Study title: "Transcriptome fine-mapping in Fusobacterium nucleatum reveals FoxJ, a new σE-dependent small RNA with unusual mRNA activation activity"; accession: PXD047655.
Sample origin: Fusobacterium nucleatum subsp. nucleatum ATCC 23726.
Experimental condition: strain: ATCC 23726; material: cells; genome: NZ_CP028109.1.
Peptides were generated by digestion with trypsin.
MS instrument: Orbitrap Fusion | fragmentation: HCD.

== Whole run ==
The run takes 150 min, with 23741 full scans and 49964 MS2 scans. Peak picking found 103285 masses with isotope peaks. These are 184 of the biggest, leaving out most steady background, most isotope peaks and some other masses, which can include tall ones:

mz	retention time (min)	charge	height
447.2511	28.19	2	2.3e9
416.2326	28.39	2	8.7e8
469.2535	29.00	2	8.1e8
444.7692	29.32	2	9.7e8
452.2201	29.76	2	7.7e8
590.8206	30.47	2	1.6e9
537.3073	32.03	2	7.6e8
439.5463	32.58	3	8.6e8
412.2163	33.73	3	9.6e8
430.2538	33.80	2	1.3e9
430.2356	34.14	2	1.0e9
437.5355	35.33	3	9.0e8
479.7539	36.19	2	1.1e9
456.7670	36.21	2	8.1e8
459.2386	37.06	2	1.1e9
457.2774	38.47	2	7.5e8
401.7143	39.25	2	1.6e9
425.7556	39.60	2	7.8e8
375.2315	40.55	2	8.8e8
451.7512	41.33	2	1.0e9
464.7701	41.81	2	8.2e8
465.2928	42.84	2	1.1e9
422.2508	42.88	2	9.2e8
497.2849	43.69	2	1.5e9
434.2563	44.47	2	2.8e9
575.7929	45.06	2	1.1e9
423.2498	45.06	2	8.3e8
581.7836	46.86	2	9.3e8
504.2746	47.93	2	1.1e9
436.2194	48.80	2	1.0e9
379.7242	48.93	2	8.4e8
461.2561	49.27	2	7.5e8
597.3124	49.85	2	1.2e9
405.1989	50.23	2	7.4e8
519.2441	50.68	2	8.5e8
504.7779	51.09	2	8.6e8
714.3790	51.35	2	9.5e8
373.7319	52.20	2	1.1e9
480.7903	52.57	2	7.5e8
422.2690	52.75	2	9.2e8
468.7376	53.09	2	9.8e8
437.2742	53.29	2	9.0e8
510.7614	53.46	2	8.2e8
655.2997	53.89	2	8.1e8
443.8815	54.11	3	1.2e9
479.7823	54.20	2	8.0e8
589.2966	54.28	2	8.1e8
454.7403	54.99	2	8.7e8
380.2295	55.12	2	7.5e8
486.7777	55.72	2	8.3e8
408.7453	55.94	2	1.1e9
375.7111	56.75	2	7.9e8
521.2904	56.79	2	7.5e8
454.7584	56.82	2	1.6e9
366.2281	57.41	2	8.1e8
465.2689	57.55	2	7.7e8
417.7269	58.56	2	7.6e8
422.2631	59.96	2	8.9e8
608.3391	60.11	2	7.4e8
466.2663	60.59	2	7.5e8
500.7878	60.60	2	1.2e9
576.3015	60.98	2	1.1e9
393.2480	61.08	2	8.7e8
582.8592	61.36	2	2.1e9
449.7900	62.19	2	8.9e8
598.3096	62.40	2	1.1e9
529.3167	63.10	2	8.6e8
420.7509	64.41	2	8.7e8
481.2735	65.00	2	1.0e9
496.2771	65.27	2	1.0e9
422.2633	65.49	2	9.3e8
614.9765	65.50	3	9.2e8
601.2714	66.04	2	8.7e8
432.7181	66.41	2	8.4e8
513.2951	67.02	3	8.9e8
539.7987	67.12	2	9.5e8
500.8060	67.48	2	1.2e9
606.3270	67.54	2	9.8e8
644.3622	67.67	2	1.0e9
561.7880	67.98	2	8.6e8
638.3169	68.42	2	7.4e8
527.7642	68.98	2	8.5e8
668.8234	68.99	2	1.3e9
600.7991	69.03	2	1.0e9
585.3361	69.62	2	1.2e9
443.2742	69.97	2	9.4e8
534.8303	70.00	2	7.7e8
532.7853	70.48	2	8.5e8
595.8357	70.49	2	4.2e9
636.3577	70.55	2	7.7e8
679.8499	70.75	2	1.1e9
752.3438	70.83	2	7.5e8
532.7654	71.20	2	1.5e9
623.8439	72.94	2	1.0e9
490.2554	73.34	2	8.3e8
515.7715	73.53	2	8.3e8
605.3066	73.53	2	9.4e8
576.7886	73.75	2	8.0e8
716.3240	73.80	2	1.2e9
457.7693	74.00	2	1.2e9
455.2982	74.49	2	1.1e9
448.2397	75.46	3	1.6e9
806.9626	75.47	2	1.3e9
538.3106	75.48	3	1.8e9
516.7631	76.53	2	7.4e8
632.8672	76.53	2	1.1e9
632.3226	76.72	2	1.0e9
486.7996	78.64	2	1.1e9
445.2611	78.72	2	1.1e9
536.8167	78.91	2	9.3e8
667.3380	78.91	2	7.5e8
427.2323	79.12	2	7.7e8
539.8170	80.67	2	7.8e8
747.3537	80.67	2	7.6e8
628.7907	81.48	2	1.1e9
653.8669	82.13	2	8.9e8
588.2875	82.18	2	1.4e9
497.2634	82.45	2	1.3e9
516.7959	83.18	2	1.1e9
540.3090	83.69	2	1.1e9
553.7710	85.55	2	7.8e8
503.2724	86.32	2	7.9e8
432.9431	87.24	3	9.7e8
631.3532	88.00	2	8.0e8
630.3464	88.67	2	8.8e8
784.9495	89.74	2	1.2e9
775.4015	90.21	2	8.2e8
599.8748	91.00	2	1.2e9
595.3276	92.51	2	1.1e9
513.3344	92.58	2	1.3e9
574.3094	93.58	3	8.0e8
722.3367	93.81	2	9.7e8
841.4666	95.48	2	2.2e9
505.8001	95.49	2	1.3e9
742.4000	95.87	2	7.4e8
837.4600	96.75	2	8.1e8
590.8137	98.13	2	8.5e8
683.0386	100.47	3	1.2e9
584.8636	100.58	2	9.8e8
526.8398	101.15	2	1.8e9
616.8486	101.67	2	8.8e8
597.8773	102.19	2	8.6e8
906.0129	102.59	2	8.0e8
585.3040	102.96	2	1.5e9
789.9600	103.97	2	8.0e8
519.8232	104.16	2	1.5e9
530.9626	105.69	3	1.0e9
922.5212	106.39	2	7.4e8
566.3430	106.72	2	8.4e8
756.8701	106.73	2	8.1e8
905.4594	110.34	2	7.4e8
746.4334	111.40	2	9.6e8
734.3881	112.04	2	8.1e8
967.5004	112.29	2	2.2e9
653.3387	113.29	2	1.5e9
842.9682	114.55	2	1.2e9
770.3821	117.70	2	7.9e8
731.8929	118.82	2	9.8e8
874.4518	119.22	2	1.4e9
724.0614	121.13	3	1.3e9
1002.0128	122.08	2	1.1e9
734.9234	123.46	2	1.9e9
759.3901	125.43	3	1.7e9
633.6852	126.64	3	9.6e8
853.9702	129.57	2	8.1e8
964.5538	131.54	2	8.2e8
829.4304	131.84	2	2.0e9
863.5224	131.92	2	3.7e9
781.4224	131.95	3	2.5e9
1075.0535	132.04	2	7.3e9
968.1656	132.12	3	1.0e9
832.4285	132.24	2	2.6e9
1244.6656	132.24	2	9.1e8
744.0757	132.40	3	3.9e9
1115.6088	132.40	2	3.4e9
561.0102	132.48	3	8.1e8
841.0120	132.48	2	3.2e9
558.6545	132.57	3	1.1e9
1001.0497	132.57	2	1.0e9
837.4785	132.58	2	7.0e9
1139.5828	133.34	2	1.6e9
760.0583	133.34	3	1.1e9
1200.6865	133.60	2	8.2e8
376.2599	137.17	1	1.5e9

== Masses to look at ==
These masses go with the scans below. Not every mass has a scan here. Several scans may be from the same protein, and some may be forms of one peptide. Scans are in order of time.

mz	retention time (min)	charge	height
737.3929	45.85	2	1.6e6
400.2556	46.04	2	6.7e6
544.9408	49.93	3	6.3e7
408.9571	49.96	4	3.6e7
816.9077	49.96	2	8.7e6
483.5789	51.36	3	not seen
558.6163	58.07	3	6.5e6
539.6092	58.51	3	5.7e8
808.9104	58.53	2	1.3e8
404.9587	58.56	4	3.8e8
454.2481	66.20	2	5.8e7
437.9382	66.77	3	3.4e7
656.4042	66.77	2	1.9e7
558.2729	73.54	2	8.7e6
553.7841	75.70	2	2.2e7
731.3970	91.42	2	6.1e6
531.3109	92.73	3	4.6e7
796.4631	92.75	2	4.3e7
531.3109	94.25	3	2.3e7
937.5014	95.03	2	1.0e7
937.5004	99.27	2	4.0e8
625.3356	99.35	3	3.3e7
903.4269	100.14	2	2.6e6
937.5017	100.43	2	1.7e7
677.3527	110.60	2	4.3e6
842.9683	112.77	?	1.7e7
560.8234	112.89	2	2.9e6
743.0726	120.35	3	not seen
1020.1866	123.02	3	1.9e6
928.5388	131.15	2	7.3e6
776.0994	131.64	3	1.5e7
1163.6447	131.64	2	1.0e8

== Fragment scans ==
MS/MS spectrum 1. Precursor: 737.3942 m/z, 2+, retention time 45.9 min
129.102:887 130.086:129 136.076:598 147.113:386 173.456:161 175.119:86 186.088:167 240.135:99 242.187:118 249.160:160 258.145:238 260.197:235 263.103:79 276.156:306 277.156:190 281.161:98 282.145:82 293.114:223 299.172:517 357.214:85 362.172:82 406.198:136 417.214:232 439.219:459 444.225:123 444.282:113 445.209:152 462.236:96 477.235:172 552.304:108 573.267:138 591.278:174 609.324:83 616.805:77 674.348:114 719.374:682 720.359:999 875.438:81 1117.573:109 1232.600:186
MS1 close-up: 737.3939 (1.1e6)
Likeliest peptide: KIDNIEEKDIEK
Probability: 45%
Also possible: KDINIEEKDIEK [25%]
The peaks leave doubt about the order of one residue pair.
Assignments, assuming the first: 129.102 (y1-H2O+), 147.113 (y1+), 276.156 (y2+), 258.145 (y2-H2O+), 1232.600 (y10+), 130.086 (y1-NH3+), 242.187 (b2+), 1117.573 (y9+), 357.214 (b3+), 616.805 (y10++)

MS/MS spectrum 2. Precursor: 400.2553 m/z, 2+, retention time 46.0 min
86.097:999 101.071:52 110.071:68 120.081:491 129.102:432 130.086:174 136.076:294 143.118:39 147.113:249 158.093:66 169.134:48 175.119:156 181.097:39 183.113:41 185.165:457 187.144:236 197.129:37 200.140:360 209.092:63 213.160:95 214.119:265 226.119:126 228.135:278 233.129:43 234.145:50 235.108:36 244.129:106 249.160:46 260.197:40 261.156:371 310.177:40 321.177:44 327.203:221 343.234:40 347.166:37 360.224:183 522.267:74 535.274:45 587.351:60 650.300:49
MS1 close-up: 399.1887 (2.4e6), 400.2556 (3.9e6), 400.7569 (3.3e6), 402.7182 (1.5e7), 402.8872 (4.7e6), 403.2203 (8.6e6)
Likeliest peptide: IVNIVNK
Probability: 50%
Also possible: IVNLVNK [50%]
Leucine and isoleucine cannot be told apart here.
From: Large ribosomal subunit protein uL4 (rplD, Q8RIF6)
Assignments, assuming the first: 86.097 (Imm-L/I), 185.165 (a2+), 129.102 (y1-H2O+), 261.156 (y2+), 200.140 (internal-NI-CO), 228.135 (internal-NI), 214.119 (internal-VN), 147.113 (y1+), 327.203 (b3+), 360.224 (y3+), 130.086 (y1-NH3+), 244.129 (y2-NH3+), 213.160 (b2+), 587.351 (y5+), 310.177 (b3-NH3+)

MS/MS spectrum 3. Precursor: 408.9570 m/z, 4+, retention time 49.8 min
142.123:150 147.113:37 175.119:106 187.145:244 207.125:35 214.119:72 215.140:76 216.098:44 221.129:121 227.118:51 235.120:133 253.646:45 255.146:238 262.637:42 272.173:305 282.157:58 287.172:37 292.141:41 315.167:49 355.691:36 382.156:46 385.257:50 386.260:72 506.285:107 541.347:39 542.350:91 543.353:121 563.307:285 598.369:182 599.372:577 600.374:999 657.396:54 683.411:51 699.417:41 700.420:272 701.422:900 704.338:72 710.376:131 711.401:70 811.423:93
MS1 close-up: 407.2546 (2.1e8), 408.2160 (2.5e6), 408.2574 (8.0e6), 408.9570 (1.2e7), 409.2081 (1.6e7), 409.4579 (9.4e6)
Likeliest peptide: APHM(ox)VGGGVTFGPHPR
Probability: 90%
From: Large ribosomal subunit protein uL4 (rplD, Q8RIF6)
Assignments: 272.173 (y2+), 563.307 (y5+), 255.146 (y2-NH3+), 710.376 (y6+), 506.285 (y4+), 175.119 (y1+), 811.423 (y7+), 214.119 (internal-VGG), 282.157 (y5++), 315.167 (internal-GGVT), 382.156 (internal-PHM(ox)), 253.646 (y4++), 292.141 (internal-GPH), 355.691 (y6++)

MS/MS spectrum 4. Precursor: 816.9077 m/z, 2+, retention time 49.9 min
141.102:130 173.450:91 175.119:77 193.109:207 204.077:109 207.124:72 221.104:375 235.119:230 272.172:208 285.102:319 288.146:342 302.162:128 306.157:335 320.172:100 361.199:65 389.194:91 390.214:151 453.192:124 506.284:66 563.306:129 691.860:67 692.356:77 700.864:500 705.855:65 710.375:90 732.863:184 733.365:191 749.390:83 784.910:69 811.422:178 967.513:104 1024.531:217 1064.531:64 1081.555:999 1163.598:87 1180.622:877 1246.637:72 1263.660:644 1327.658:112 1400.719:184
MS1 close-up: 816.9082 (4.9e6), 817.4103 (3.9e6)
Same neutral mass as scan 3, in a different charge state and at about the same time. Shared peaks include that scan's y1+, y2+, y4+, y5+, y6+ and y7+.
Likeliest peptide: APHM(ox)VGGGVTFGPHPR
Probability: 99%
From: Large ribosomal subunit protein uL4 (rplD, Q8RIF6)
Assignments: 1081.555 (y11+), 1180.622 (y12+), 1263.660 (y13-CH4SO+), 700.864 (y14-CH4SO++), 288.146 (b3-H2O+), 306.157 (b3+), 285.102 (internal-HM(ox)), 235.119 (internal-PH), 1024.531 (y10+), 272.172 (y2+), 733.365 (y14++ isotope), 732.863 (y14++), 1400.719 (y14-CH4SO+), 811.422 (y7+), 141.102 (a2+), 563.306 (y5+), 453.192 (b4+), 1327.658 (y13+), 967.513 (y9+), 389.194 (b4-CH4SO+), 710.375 (y6+), 1163.598 (y12-NH3+), 175.119 (y1+), 207.124 (internal-PH-CO), 784.910 (prec-CH4SO++), 506.284 (y4+), 1064.531 (y11-NH3+)

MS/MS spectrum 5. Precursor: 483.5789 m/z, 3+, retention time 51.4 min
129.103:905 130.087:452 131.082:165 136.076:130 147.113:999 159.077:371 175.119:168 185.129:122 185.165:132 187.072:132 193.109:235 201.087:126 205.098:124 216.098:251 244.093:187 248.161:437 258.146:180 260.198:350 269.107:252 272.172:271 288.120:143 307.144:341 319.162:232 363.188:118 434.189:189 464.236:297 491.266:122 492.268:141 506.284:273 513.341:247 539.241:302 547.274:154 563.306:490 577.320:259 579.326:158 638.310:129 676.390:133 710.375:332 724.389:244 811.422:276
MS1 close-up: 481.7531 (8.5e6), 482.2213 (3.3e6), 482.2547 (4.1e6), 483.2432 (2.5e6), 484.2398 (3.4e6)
Against scan 3, this peptide measures about 184.08 Da lighter. Recurring here: scan 3's y1+, y2+, y4+, y5+, y6+ and y7+.
Likeliest peptide: HMVGGGVTFGPHPR
Probability: 99%
From: Large ribosomal subunit protein uL4 (rplD, Q8RIF6)
Assignments: 563.306 (y5+), 710.375 (y6+), 539.241 (b6+), 811.422 (y7+), 506.284 (y4+), 272.172 (y2+), 269.107 (b2+), 258.146 (internal-GVT), 175.119 (y1+), 638.310 (b7+)

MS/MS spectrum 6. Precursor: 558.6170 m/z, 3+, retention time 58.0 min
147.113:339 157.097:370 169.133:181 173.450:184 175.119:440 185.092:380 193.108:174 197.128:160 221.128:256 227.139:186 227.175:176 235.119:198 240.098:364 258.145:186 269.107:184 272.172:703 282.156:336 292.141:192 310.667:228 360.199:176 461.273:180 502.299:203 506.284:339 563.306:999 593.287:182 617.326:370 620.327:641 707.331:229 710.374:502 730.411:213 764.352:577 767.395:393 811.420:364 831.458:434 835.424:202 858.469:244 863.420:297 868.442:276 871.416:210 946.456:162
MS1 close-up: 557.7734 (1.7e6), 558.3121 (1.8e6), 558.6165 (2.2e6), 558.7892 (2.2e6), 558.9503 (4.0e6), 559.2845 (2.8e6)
Against scan 4, this peptide measures about 41.03 Da heavier. Recurring here: scan 4's y1+, y2+, y4+, y5+, y6+ and y7+.
Likeliest peptide: APH(cam)MVGGGVTFGPHPR
Probability: 65%
From: Large ribosomal subunit protein uL4 (rplD, Q8RIF6), if the peptide is right
Assignments: 563.306 (y5+), 272.172 (y2+), 764.352 (b8+), 710.374 (y6+), 175.119 (y1+), 157.097 (internal-VG), 811.420 (y7+), 506.284 (y4+), 282.156 (y5++), 863.420 (b9+), 707.331 (b7+), 835.424 (a9+), 235.119 (internal-PH), 292.141 (internal-PH(cam)), 258.145 (internal-GVT), 593.287 (b5+), 946.456 (b10-H2O+)

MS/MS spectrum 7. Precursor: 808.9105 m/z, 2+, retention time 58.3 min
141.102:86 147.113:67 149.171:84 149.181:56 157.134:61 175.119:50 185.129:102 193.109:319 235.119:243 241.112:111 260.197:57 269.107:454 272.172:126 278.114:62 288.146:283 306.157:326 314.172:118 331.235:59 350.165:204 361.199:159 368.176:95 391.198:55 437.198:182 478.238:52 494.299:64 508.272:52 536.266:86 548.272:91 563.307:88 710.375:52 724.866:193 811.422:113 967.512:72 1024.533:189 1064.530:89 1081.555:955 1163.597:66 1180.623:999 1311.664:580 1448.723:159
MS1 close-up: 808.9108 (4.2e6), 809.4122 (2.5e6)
Against scan 3, the neutral mass is about 15.99 Da lighter. Shared peaks include that scan's y1+, y2+, y5+, y6+ and y7+.
Likeliest peptide: APHMVGGGVTFGPHPR
Probability: 99%
From: Large ribosomal subunit protein uL4 (rplD, Q8RIF6)
Assignments: 1180.623 (y12+), 1081.555 (y11+), 1311.664 (y13+), 269.107 (internal-HM), 306.157 (b3+), 288.146 (b3-H2O+), 235.119 (internal-PH), 724.866 (y14++), 1024.533 (y10+), 437.198 (b4+), 1448.723 (y14+), 272.172 (y2+), 811.422 (y7+), 241.112 (internal-HM-CO), 368.176 (internal-HMV), 1064.530 (y11-NH3+), 563.307 (y5+), 141.102 (a2+), 536.266 (b5+), 967.512 (y9+), 1163.597 (y12-NH3+), 710.375 (y6+), 508.272 (a5+), 175.119 (y1+)

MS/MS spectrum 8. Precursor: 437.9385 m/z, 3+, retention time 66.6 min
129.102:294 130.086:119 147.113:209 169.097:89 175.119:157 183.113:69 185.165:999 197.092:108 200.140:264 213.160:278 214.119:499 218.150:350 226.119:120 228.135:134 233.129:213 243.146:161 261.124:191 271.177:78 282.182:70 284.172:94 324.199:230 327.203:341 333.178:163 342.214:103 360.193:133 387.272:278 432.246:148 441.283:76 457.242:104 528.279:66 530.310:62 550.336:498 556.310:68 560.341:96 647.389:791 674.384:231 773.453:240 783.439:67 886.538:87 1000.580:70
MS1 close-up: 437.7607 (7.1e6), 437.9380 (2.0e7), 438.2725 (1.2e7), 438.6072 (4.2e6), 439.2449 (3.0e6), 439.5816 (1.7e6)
Likeliest peptide: VIVNLVNKVDAK
Probability: 99%
From: Large ribosomal subunit protein uL4 (rplD, Q8RIF6)
Assignments: 185.165 (a2+), 214.119 (internal-VN), 218.150 (y2+), 327.203 (internal-IVN), 129.102 (y1-H2O+), 213.160 (b2+), 200.140 (y2-H2O+), 773.453 (y7+), 674.384 (y6+), 147.113 (y1+), 333.178 (y3+), 243.146 (internal-NK), 432.246 (y4+), 130.086 (y1-NH3+), 457.242 (internal-NKVD), 342.214 (internal-VNK), 560.341 (y5+), 886.538 (y8+), 441.283 (internal-VNKV), 1000.580 (y9+)
Likely interfering peptide: AGVPYVIR [z=2] - 175.119 (y1+), 228.135 (b3+), 387.272 (y3+), 550.336 (y4+), 647.389 (y5+)

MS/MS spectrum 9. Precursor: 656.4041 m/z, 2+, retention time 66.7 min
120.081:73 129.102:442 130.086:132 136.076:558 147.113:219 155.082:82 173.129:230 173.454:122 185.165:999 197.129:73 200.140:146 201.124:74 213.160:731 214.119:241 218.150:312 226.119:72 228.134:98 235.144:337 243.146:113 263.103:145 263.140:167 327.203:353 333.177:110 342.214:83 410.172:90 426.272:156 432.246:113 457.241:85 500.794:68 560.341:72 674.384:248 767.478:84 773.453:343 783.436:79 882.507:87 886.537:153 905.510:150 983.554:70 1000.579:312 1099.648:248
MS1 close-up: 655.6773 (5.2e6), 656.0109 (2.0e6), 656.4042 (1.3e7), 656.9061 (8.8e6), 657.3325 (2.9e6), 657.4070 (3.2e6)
The same neutral mass as scan 8, in a different charge state and at about the same time. The peaks in common include scan 8's y2+, y3+, y4+, y5+, y6+, y7+, y8+ and y9+.
Likeliest peptide: VIVNLVNKVDAK
Probability: 99%
From: Large ribosomal subunit protein uL4 (rplD, Q8RIF6)
Assignments: 185.165 (a2+), 213.160 (b2+), 129.102 (y1-H2O+), 327.203 (internal-IVN), 773.453 (y7+), 218.150 (y2+), 1000.579 (y9+), 1099.648 (y10+), 674.384 (y6+), 214.119 (internal-VN), 147.113 (y1+), 426.272 (b4+), 886.537 (y8+), 200.140 (y2-H2O+), 130.086 (y1-NH3+), 243.146 (internal-NK), 432.246 (y4+), 333.177 (y3+), 228.134 (internal-NL), 457.241 (internal-NKVD), 342.214 (internal-VNK), 201.124 (y2-NH3+), 560.341 (y5+), 983.554 (y9-NH3+), 500.794 (y9++)

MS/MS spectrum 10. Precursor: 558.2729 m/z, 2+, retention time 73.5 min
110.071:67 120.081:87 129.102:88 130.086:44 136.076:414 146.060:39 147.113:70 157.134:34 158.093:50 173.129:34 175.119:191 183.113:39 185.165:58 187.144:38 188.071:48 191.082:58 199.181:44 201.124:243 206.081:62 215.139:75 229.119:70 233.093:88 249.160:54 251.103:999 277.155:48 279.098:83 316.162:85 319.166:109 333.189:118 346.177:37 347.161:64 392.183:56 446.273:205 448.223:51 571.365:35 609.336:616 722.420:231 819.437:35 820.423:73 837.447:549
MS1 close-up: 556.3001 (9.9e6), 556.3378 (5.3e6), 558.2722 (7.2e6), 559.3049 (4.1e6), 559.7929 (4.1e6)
Likeliest peptide: DYN(deam)LYLSAR
Probability: 99%
From: Large ribosomal subunit protein uL4 (rplD, Q8RIF6)
Assignments: 251.103 (a2+), 609.336 (y5+), 837.447 (y7+), 136.076 (Imm-Y), 201.124 (internal-LS), 722.420 (y6+), 446.273 (y4+), 175.119 (y1+), 333.189 (y3+), 316.162 (y3-NH3+), 279.098 (b2+), 820.423 (y7-NH3+), 229.119 (internal-N(deam)L), 392.183 (internal-YN(deam)L), 249.160 (internal-LY-CO), 158.093 (y1-NH3+), 277.155 (internal-LY), 183.113 (internal-LS-H2O), 819.437 (y7-H2O+), 173.129 (internal-LS-CO)

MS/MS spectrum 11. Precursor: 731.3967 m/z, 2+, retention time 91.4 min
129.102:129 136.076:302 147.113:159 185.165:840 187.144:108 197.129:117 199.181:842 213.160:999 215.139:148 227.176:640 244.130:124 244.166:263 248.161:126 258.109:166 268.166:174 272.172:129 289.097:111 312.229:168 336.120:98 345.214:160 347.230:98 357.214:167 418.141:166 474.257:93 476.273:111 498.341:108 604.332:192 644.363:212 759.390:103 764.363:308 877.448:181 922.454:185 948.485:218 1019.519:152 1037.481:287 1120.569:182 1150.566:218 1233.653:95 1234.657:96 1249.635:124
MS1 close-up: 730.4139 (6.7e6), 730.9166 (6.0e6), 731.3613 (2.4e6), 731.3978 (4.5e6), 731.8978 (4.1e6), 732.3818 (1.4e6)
Likeliest peptide: VLVLDYDGIETPK
Probability: 99%
From: Large ribosomal subunit protein uL4 (rplD, Q8RIF6)
Assignments: 213.160 (b2+), 185.165 (a2+), 136.076 (Imm-Y), 1037.481 (y9+), 244.166 (y2+), 1150.566 (y10+), 644.363 (y6+), 922.454 (y8+), 312.229 (b3+), 345.214 (y3+), 147.113 (y1+), 129.102 (y1-H2O+), 1249.635 (y11+), 759.390 (y7+), 336.120 (internal-YDG), 474.257 (y4+)

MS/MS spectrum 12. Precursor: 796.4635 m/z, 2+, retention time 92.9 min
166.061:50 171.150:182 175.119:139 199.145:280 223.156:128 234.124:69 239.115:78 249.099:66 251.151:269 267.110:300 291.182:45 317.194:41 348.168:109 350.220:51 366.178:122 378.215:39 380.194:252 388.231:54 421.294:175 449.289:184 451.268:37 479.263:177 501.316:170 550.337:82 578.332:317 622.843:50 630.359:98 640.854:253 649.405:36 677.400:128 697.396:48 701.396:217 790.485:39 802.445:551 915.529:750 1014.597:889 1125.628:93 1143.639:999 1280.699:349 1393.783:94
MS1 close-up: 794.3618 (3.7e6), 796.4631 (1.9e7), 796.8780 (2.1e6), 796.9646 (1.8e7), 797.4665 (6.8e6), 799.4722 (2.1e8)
Likeliest peptide: VVLHEVLTAELAAAR
Probability: 99%
From: Large ribosomal subunit protein uL4 (rplD, Q8RIF6)
Assignments: 1143.639 (y11+), 1014.597 (y10+), 915.529 (y9+), 802.445 (y8+), 1280.699 (y12+), 578.332 (b5+), 267.110 (internal-HE), 199.145 (b2+), 251.151 (internal-LH), 640.854 (y12++), 380.194 (internal-LHE), 701.396 (y7+), 449.289 (b4+), 171.150 (a2+), 479.263 (internal-VLHE), 421.294 (a4+), 501.316 (y5+), 175.119 (y1+), 677.400 (b6+), 223.156 (internal-LH-CO), 366.178 (internal-HEV), 348.168 (internal-HEV-H2O), 630.359 (y6+), 1393.783 (y13+), 1125.628 (y11-H2O+), 550.337 (a5+), 239.115 (internal-HE-CO), 249.099 (internal-HE-H2O), 388.231 (y4+), 350.220 (internal-VLH), 697.396 (y13++), 317.194 (y3+), 790.485 (b7+), 649.405 (a6+)

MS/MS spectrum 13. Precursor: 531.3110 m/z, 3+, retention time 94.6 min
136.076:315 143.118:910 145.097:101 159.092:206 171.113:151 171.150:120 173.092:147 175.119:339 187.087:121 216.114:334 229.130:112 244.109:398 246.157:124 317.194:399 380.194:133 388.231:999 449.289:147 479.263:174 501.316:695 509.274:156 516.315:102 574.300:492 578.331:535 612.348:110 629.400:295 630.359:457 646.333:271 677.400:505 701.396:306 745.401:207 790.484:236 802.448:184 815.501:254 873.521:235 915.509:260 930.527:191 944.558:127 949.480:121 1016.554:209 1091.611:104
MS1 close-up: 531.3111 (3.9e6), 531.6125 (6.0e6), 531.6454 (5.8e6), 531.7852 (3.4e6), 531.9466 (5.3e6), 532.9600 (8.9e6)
Same neutral mass as scan 12, in a different charge state, but 2 min later. Recurring here: scan 12's b7+, y1+, y3+, y4+, y5+, y6+, y7+ and y8+.
Likeliest peptide: VVLHEVLTAELAAAR
Probability: 99%
From: Large ribosomal subunit protein uL4 (rplD, Q8RIF6)
Assignments: 388.231 (y4+), 501.316 (y5+), 578.331 (b5+), 677.400 (b6+), 630.359 (y6+), 317.194 (y3+), 175.119 (y1+), 701.396 (y7+), 790.484 (b7+), 873.521 (b8-H2O+), 802.448 (y8+), 479.263 (internal-VLHE), 449.289 (b4+), 173.092 (internal-TA), 380.194 (internal-LHE), 944.558 (b9-H2O+), 246.157 (y2+), 171.150 (a2+), 229.130 (y2-NH3+), 612.348 (y6-H2O+), 1091.611 (b10+), 145.097 (internal-TA-CO)
Likely interfering peptide: GIGWYTGIVHNTFK [z=3] - 171.113 (b2+), 509.274 (y4+), 646.333 (y5+), 745.401 (y6+), 915.509 (y8+), 1016.554 (y9+)

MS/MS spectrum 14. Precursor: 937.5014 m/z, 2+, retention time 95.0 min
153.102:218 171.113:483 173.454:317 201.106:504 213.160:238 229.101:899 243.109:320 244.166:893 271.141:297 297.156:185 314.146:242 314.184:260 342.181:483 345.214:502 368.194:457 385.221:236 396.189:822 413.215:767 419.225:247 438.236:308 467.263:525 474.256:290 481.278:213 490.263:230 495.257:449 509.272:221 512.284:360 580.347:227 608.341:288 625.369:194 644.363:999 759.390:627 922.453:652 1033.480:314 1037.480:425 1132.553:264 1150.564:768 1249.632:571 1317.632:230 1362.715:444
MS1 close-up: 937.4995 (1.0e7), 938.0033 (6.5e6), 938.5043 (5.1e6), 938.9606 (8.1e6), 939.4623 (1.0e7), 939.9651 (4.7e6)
Relative to scan 11, the neutral mass is about 412.21 Da heavier. The peaks in common include scan 11's y3+, y4+, y6+, y7+, y8+, y9+, y10+ and y11+. Moved by the same mass: that scan's b2+ to 625.369 (b7+ here).
Likeliest peptide: VAAGNVLVLDYDGIETPK
Probability: 99%
From: Large ribosomal subunit protein uL4 (rplD, Q8RIF6)
Assignments: 644.363 (y6+), 244.166 (y2+), 396.189 (b5-NH3+), 1150.564 (y10+), 413.215 (b5+), 922.453 (y8+), 759.390 (y7+), 1249.632 (y11+), 345.214 (y3+), 171.113 (b2+), 495.257 (b6-NH3+), 1362.715 (y12+), 1037.480 (y9+), 512.284 (b6+), 243.109 (internal-AGN), 271.141 (internal-GNV), 474.256 (y4+), 608.341 (b7-NH3+), 1132.553 (y10-H2O+), 314.146 (internal-AAGN), 213.160 (internal-VL), 385.221 (a5+), 153.102 (b2-H2O+), 625.369 (b7+)

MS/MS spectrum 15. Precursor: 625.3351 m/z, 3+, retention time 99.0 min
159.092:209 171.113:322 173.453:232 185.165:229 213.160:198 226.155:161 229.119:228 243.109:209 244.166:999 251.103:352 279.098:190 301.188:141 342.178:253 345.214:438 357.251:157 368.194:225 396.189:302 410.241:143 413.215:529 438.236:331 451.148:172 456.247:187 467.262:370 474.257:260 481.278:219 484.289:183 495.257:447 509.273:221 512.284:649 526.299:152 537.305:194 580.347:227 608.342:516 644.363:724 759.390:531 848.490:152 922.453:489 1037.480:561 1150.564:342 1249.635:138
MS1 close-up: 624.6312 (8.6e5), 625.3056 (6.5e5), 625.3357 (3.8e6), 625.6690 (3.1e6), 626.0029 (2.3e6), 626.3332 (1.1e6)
The same neutral mass as scan 14, at another charge, but 4 min later. Shared peaks include scan 14's y3+, y4+, y6+, y7+, y8+, y9+, y10+ and y11+.
Likeliest peptide: VAAGNVLVLDYDGIETPK
Probability: 99%
From: Large ribosomal subunit protein uL4 (rplD, Q8RIF6)
Assignments: 244.166 (y2+), 644.363 (y6+), 512.284 (b6+), 1037.480 (y9+), 759.390 (y7+), 413.215 (b5+), 608.342 (b7-NH3+), 922.453 (y8+), 495.257 (b6-NH3+), 345.214 (y3+), 251.103 (internal-DY-CO), 1150.564 (y10+), 171.113 (b2+), 396.189 (b5-NH3+), 474.257 (y4+), 342.178 (internal-AGNV), 185.165 (internal-VL-CO), 229.119 (y4-NH3++), 243.109 (internal-AGN), 213.160 (internal-VL), 279.098 (internal-DY), 456.247 (y4-H2O+), 484.289 (a6+), 451.148 (internal-DYDG), 226.155 (y2-H2O+), 1249.635 (y11+)

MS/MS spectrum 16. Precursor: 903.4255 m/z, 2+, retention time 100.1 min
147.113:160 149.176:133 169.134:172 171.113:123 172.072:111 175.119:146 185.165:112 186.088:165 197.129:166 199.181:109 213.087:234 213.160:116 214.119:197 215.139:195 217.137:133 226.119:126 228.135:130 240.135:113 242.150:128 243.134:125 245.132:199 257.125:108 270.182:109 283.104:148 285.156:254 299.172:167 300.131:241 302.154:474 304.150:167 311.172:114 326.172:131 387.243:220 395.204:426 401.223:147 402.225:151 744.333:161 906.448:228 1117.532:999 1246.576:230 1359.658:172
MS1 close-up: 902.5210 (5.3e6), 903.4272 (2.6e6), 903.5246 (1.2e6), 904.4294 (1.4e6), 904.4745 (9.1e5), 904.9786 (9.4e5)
Likeliest peptide: GNQFLEPYIAYDYGR
Probability: 99%
From: ShlB/FhaC/HecB family hemolysin secretion/activation protein (DNF10_06740, A0A323TUL8)
Assignments: 1117.532 (y9+), 395.204 (y3+), 300.131 (b3+), 1246.576 (y10+), 1359.658 (y11+), 744.333 (y6+), 283.104 (b3-NH3+), 175.119 (y1+), 172.072 (b2+)

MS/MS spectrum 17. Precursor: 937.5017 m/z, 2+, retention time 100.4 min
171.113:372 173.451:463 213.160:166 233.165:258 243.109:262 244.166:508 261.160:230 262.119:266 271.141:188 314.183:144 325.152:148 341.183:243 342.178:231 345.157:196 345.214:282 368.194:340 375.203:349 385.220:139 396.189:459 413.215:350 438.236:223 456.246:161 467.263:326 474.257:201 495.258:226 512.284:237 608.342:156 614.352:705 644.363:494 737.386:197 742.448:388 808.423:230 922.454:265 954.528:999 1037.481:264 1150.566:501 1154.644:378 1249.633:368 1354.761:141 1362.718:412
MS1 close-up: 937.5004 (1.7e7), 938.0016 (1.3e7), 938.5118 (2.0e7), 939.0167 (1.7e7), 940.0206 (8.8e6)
Same precursor as scan 14, but 5 min later. Recurring here: scan 14's y3+, y4+, y6+, y8+, y9+, y10+, y11+ and y12+.
Likeliest peptide: VAAGNVLVLDYDGIETPK
Probability: 99%
From: Large ribosomal subunit protein uL4 (rplD, Q8RIF6)
Assignments: 244.166 (y2+), 1150.566 (y10+), 644.363 (y6+), 396.189 (b5-NH3+), 1362.718 (y12+), 171.113 (b2+), 1249.633 (y11+), 413.215 (b5+), 345.214 (y3+), 922.454 (y8+), 1037.481 (y9+), 243.109 (internal-AGN), 512.284 (b6+), 342.178 (internal-AGNV), 808.423 (y15-NH3++), 495.258 (b6-NH3+), 474.257 (y4+), 271.141 (internal-GNV), 213.160 (internal-VL), 456.246 (y4-H2O+), 608.342 (b7-NH3+), 385.220 (a5+)

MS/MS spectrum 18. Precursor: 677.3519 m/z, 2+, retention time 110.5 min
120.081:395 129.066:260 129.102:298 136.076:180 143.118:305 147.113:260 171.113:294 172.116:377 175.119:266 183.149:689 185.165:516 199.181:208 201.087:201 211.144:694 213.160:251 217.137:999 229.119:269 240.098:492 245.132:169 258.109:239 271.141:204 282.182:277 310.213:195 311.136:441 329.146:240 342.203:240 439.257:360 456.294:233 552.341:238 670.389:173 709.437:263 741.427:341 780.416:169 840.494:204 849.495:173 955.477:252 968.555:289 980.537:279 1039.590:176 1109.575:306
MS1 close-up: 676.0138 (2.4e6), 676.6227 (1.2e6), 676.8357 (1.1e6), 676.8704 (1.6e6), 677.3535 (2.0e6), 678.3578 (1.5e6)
Likeliest peptide: MLSEILDEYIK
Probability: 90%
From: Transcriptional regulator, TetR family (HMPREF0397_1745, D5REW0)
Assignments: 217.137 (a2+), 1109.575 (y9+), 129.102 (y1-H2O+), 147.113 (y1+), 136.076 (Imm-Y), 245.132 (b2+), 780.416 (y6+)

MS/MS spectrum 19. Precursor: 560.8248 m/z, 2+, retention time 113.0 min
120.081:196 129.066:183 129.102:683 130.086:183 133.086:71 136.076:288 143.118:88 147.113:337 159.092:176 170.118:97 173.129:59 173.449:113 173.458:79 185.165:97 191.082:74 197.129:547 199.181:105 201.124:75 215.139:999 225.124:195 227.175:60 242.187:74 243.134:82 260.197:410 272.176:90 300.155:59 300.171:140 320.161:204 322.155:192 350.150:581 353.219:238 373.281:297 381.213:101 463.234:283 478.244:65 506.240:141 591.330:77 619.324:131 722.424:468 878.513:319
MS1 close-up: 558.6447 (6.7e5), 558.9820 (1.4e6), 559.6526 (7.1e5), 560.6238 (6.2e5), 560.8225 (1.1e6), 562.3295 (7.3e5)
Likeliest peptide: EIGVYWLLK
Probability: 99%
From: Large ribosomal subunit protein uL4 (rplD, Q8RIF6)
Assignments: 215.139 (a2+), 129.102 (y1-H2O+), 350.150 (internal-YW), 722.424 (y5+), 260.197 (y2+), 147.113 (y1+), 878.513 (y7+), 373.281 (y3+), 136.076 (Imm-Y), 463.234 (internal-YWL), 320.161 (internal-GVY), 225.124 (b2-H2O+), 322.155 (internal-YW-CO), 130.086 (y1-NH3+), 159.092 (Imm-W), 506.240 (internal-GVYW), 300.171 (internal-WL), 199.181 (internal-LL-CO), 381.213 (b4-H2O+), 272.176 (internal-WL-CO), 243.134 (b2+), 242.187 (y2-H2O+), 227.175 (internal-LL), 300.155 (b3+)

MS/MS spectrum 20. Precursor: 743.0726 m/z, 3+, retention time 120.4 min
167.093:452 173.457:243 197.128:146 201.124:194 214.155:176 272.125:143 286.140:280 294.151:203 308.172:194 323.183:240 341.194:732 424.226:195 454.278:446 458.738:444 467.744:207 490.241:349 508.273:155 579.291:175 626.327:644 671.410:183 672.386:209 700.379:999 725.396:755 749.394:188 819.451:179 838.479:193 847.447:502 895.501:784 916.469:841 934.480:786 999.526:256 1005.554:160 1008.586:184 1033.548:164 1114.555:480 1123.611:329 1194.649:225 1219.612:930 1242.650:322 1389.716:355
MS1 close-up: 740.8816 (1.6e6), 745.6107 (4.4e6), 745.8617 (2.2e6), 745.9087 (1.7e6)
Likeliest peptide: QLFVVGDLIKDYNLYLSAR
Probability: 60%
From: Large ribosomal subunit protein uL4 (rplD, Q8RIF6), if the peptide is right
Assignments: 1114.555 (y9+), 1242.650 (y10+), 999.526 (y8+), 819.451 (y7-NH3+), 214.155 (a2+)

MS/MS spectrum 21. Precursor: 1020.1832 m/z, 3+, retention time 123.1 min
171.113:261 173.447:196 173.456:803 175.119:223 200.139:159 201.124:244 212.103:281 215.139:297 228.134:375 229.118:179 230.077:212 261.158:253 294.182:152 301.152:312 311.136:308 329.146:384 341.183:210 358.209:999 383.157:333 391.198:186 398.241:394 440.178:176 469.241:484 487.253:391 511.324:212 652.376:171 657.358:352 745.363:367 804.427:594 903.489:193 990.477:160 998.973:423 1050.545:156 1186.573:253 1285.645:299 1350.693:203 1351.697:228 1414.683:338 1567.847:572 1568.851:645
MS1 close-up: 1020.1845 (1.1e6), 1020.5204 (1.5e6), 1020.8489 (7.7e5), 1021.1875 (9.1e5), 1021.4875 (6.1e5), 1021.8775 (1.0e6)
Likeliest peptide: AVLNIYNLAGEQTGTVEVN(-nh3)DAVFGIEPNK
Probability: 40%
From: Large ribosomal subunit protein uL4 (rplD, Q8RIF6), if the peptide is right
Assignments: 358.209 (y3+), 804.427 (y7+), 469.241 (y4-H2O+), 398.241 (b4+), 487.253 (y4+), 228.134 (internal-LN), 657.358 (y6+), 1414.683 (y13+), 383.157 (internal-VN(-nh3)DA), 1285.645 (y12+), 212.103 (internal-PN), 171.113 (b2+), 1186.573 (y11+), 261.158 (y2+), 201.124 (internal-TV), 511.324 (b5+), 341.183 (y3-NH3+), 903.489 (y8+), 391.198 (internal-NIY), 229.118 (internal-VE), 200.139 (internal-LN-CO)

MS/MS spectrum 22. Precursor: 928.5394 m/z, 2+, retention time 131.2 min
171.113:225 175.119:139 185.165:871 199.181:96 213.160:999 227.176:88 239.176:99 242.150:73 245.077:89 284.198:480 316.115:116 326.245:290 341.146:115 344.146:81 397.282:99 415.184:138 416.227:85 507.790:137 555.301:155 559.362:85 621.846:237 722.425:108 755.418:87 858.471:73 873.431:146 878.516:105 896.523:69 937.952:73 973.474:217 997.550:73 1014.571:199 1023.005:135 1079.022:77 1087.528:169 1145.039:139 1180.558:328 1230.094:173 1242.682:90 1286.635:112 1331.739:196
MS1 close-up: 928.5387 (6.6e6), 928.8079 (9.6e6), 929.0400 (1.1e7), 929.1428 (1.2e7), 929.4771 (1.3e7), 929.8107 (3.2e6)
Likeliest peptide: AVILQPNEIGVYWLLK
Probability: 90%
From: Large ribosomal subunit protein uL4 (rplD, Q8RIF6)
Assignments: 284.198 (b3+), 171.113 (b2+), 1331.739 (y11+), 722.425 (y5+), 878.516 (y7+), 397.282 (b4+), 559.362 (y4+)

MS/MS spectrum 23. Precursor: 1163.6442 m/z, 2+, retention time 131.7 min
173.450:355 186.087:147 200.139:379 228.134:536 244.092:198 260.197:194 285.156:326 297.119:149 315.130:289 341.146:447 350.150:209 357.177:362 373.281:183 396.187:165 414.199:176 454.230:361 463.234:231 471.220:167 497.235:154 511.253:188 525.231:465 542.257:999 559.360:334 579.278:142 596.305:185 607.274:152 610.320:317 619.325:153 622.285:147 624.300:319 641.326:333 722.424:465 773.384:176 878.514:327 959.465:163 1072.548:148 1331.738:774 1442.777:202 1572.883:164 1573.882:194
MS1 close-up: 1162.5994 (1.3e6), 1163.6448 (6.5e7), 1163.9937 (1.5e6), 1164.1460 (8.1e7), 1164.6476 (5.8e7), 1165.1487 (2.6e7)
Against scan 22, the neutral mass is about 470.21 Da heavier. Shared peaks include that scan's y4+, y5+, y7+ and y11+. Moved by the same mass: that scan's b2+ to 641.326 (b6+ here).
Likeliest peptide: NLENAVILQPNEIGVYWLLK
Probability: 99%
From: Large ribosomal subunit protein uL4 (rplD, Q8RIF6)
Assignments: 542.257 (b5+), 1331.738 (y11+), 228.134 (b2+), 722.424 (y5+), 525.231 (b5-NH3+), 341.146 (internal-PNE), 200.139 (a2+), 357.177 (b3+), 454.230 (internal-PNEI), 559.360 (y4+), 641.326 (b6+), 878.514 (y7+), 285.156 (internal-NAV), 624.300 (b6-NH3+), 610.320 (internal-PNEIGV), 315.130 (internal-ENA), 463.234 (internal-YWL), 350.150 (internal-YW), 1442.777 (y12-NH3+), 244.092 (internal-EN), 1573.882 (y13+ isotope), 260.197 (y2+), 511.253 (internal-PNEIG), 373.281 (y3+), 414.199 (internal-ENAV), 471.220 (b4+), 1572.883 (y13+), 297.119 (internal-ENA-H2O), 186.087 (internal-NA)

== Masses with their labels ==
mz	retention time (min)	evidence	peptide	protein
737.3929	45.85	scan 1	KIDNIEEKDIEK (only a guess)	-
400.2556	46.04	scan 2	IVNIVNK (I or L uncertain)	rplD
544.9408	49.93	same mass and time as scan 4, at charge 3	APHM(ox)VGGGVTFGPHPR	rplD
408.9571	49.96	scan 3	APHM(ox)VGGGVTFGPHPR	rplD
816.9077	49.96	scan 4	APHM(ox)VGGGVTFGPHPR	rplD
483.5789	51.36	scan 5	HMVGGGVTFGPHPR	rplD
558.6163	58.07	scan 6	APH(cam)MVGGGVTFGPHPR (uncertain)	rplD, if the peptide is right
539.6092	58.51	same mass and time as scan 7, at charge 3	APHMVGGGVTFGPHPR	rplD
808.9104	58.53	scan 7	APHMVGGGVTFGPHPR	rplD
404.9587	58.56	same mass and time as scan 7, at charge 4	APHMVGGGVTFGPHPR	rplD
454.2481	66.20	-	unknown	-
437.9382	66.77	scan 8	VIVNLVNKVDAK	rplD
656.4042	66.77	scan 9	VIVNLVNKVDAK	rplD
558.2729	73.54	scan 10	DYN(deam)LYLSAR	rplD
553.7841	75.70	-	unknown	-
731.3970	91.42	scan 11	VLVLDYDGIETPK	rplD
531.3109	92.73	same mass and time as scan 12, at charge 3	VVLHEVLTAELAAAR	rplD
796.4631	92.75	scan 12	VVLHEVLTAELAAAR	rplD
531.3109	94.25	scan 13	VVLHEVLTAELAAAR	rplD
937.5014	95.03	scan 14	VAAGNVLVLDYDGIETPK	rplD
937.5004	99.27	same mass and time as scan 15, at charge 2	VAAGNVLVLDYDGIETPK	rplD
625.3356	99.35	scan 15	VAAGNVLVLDYDGIETPK	rplD
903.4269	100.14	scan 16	GNQFLEPYIAYDYGR	ShlB/FhaC/HecB family hemolysin secretion/activation protein (A0A323TUL8)
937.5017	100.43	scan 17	VAAGNVLVLDYDGIETPK	rplD
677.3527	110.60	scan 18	MLSEILDEYIK	Transcriptional regulator, TetR family (D5REW0)
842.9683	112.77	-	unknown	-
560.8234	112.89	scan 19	EIGVYWLLK	rplD
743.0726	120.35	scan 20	QLFVVGDLIKDYNLYLSAR (uncertain)	rplD, if the peptide is right
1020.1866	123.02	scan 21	AVLNIYNLAGEQTGTVEVN(-nh3)DAVFGIEPNK (only a guess)	rplD, if the peptide is right
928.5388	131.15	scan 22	AVILQPNEIGVYWLLK	rplD
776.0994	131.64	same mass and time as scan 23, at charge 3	NLENAVILQPNEIGVYWLLK	rplD
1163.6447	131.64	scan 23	NLENAVILQPNEIGVYWLLK	rplD

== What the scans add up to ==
- Scans 2, 3, 4, 5, 7, 8, 9, 10, 11, 12, 13, 14, 15, 17, 19, 22 and 23: 11 peptides of Large ribosomal subunit protein uL4 (rplD, Q8RIF6). These scans cover residues 31-45, 80-95, 118-135, 138-149 and 162-190 of its 209 residues. Scans 6, 20 and 21 may belong here too.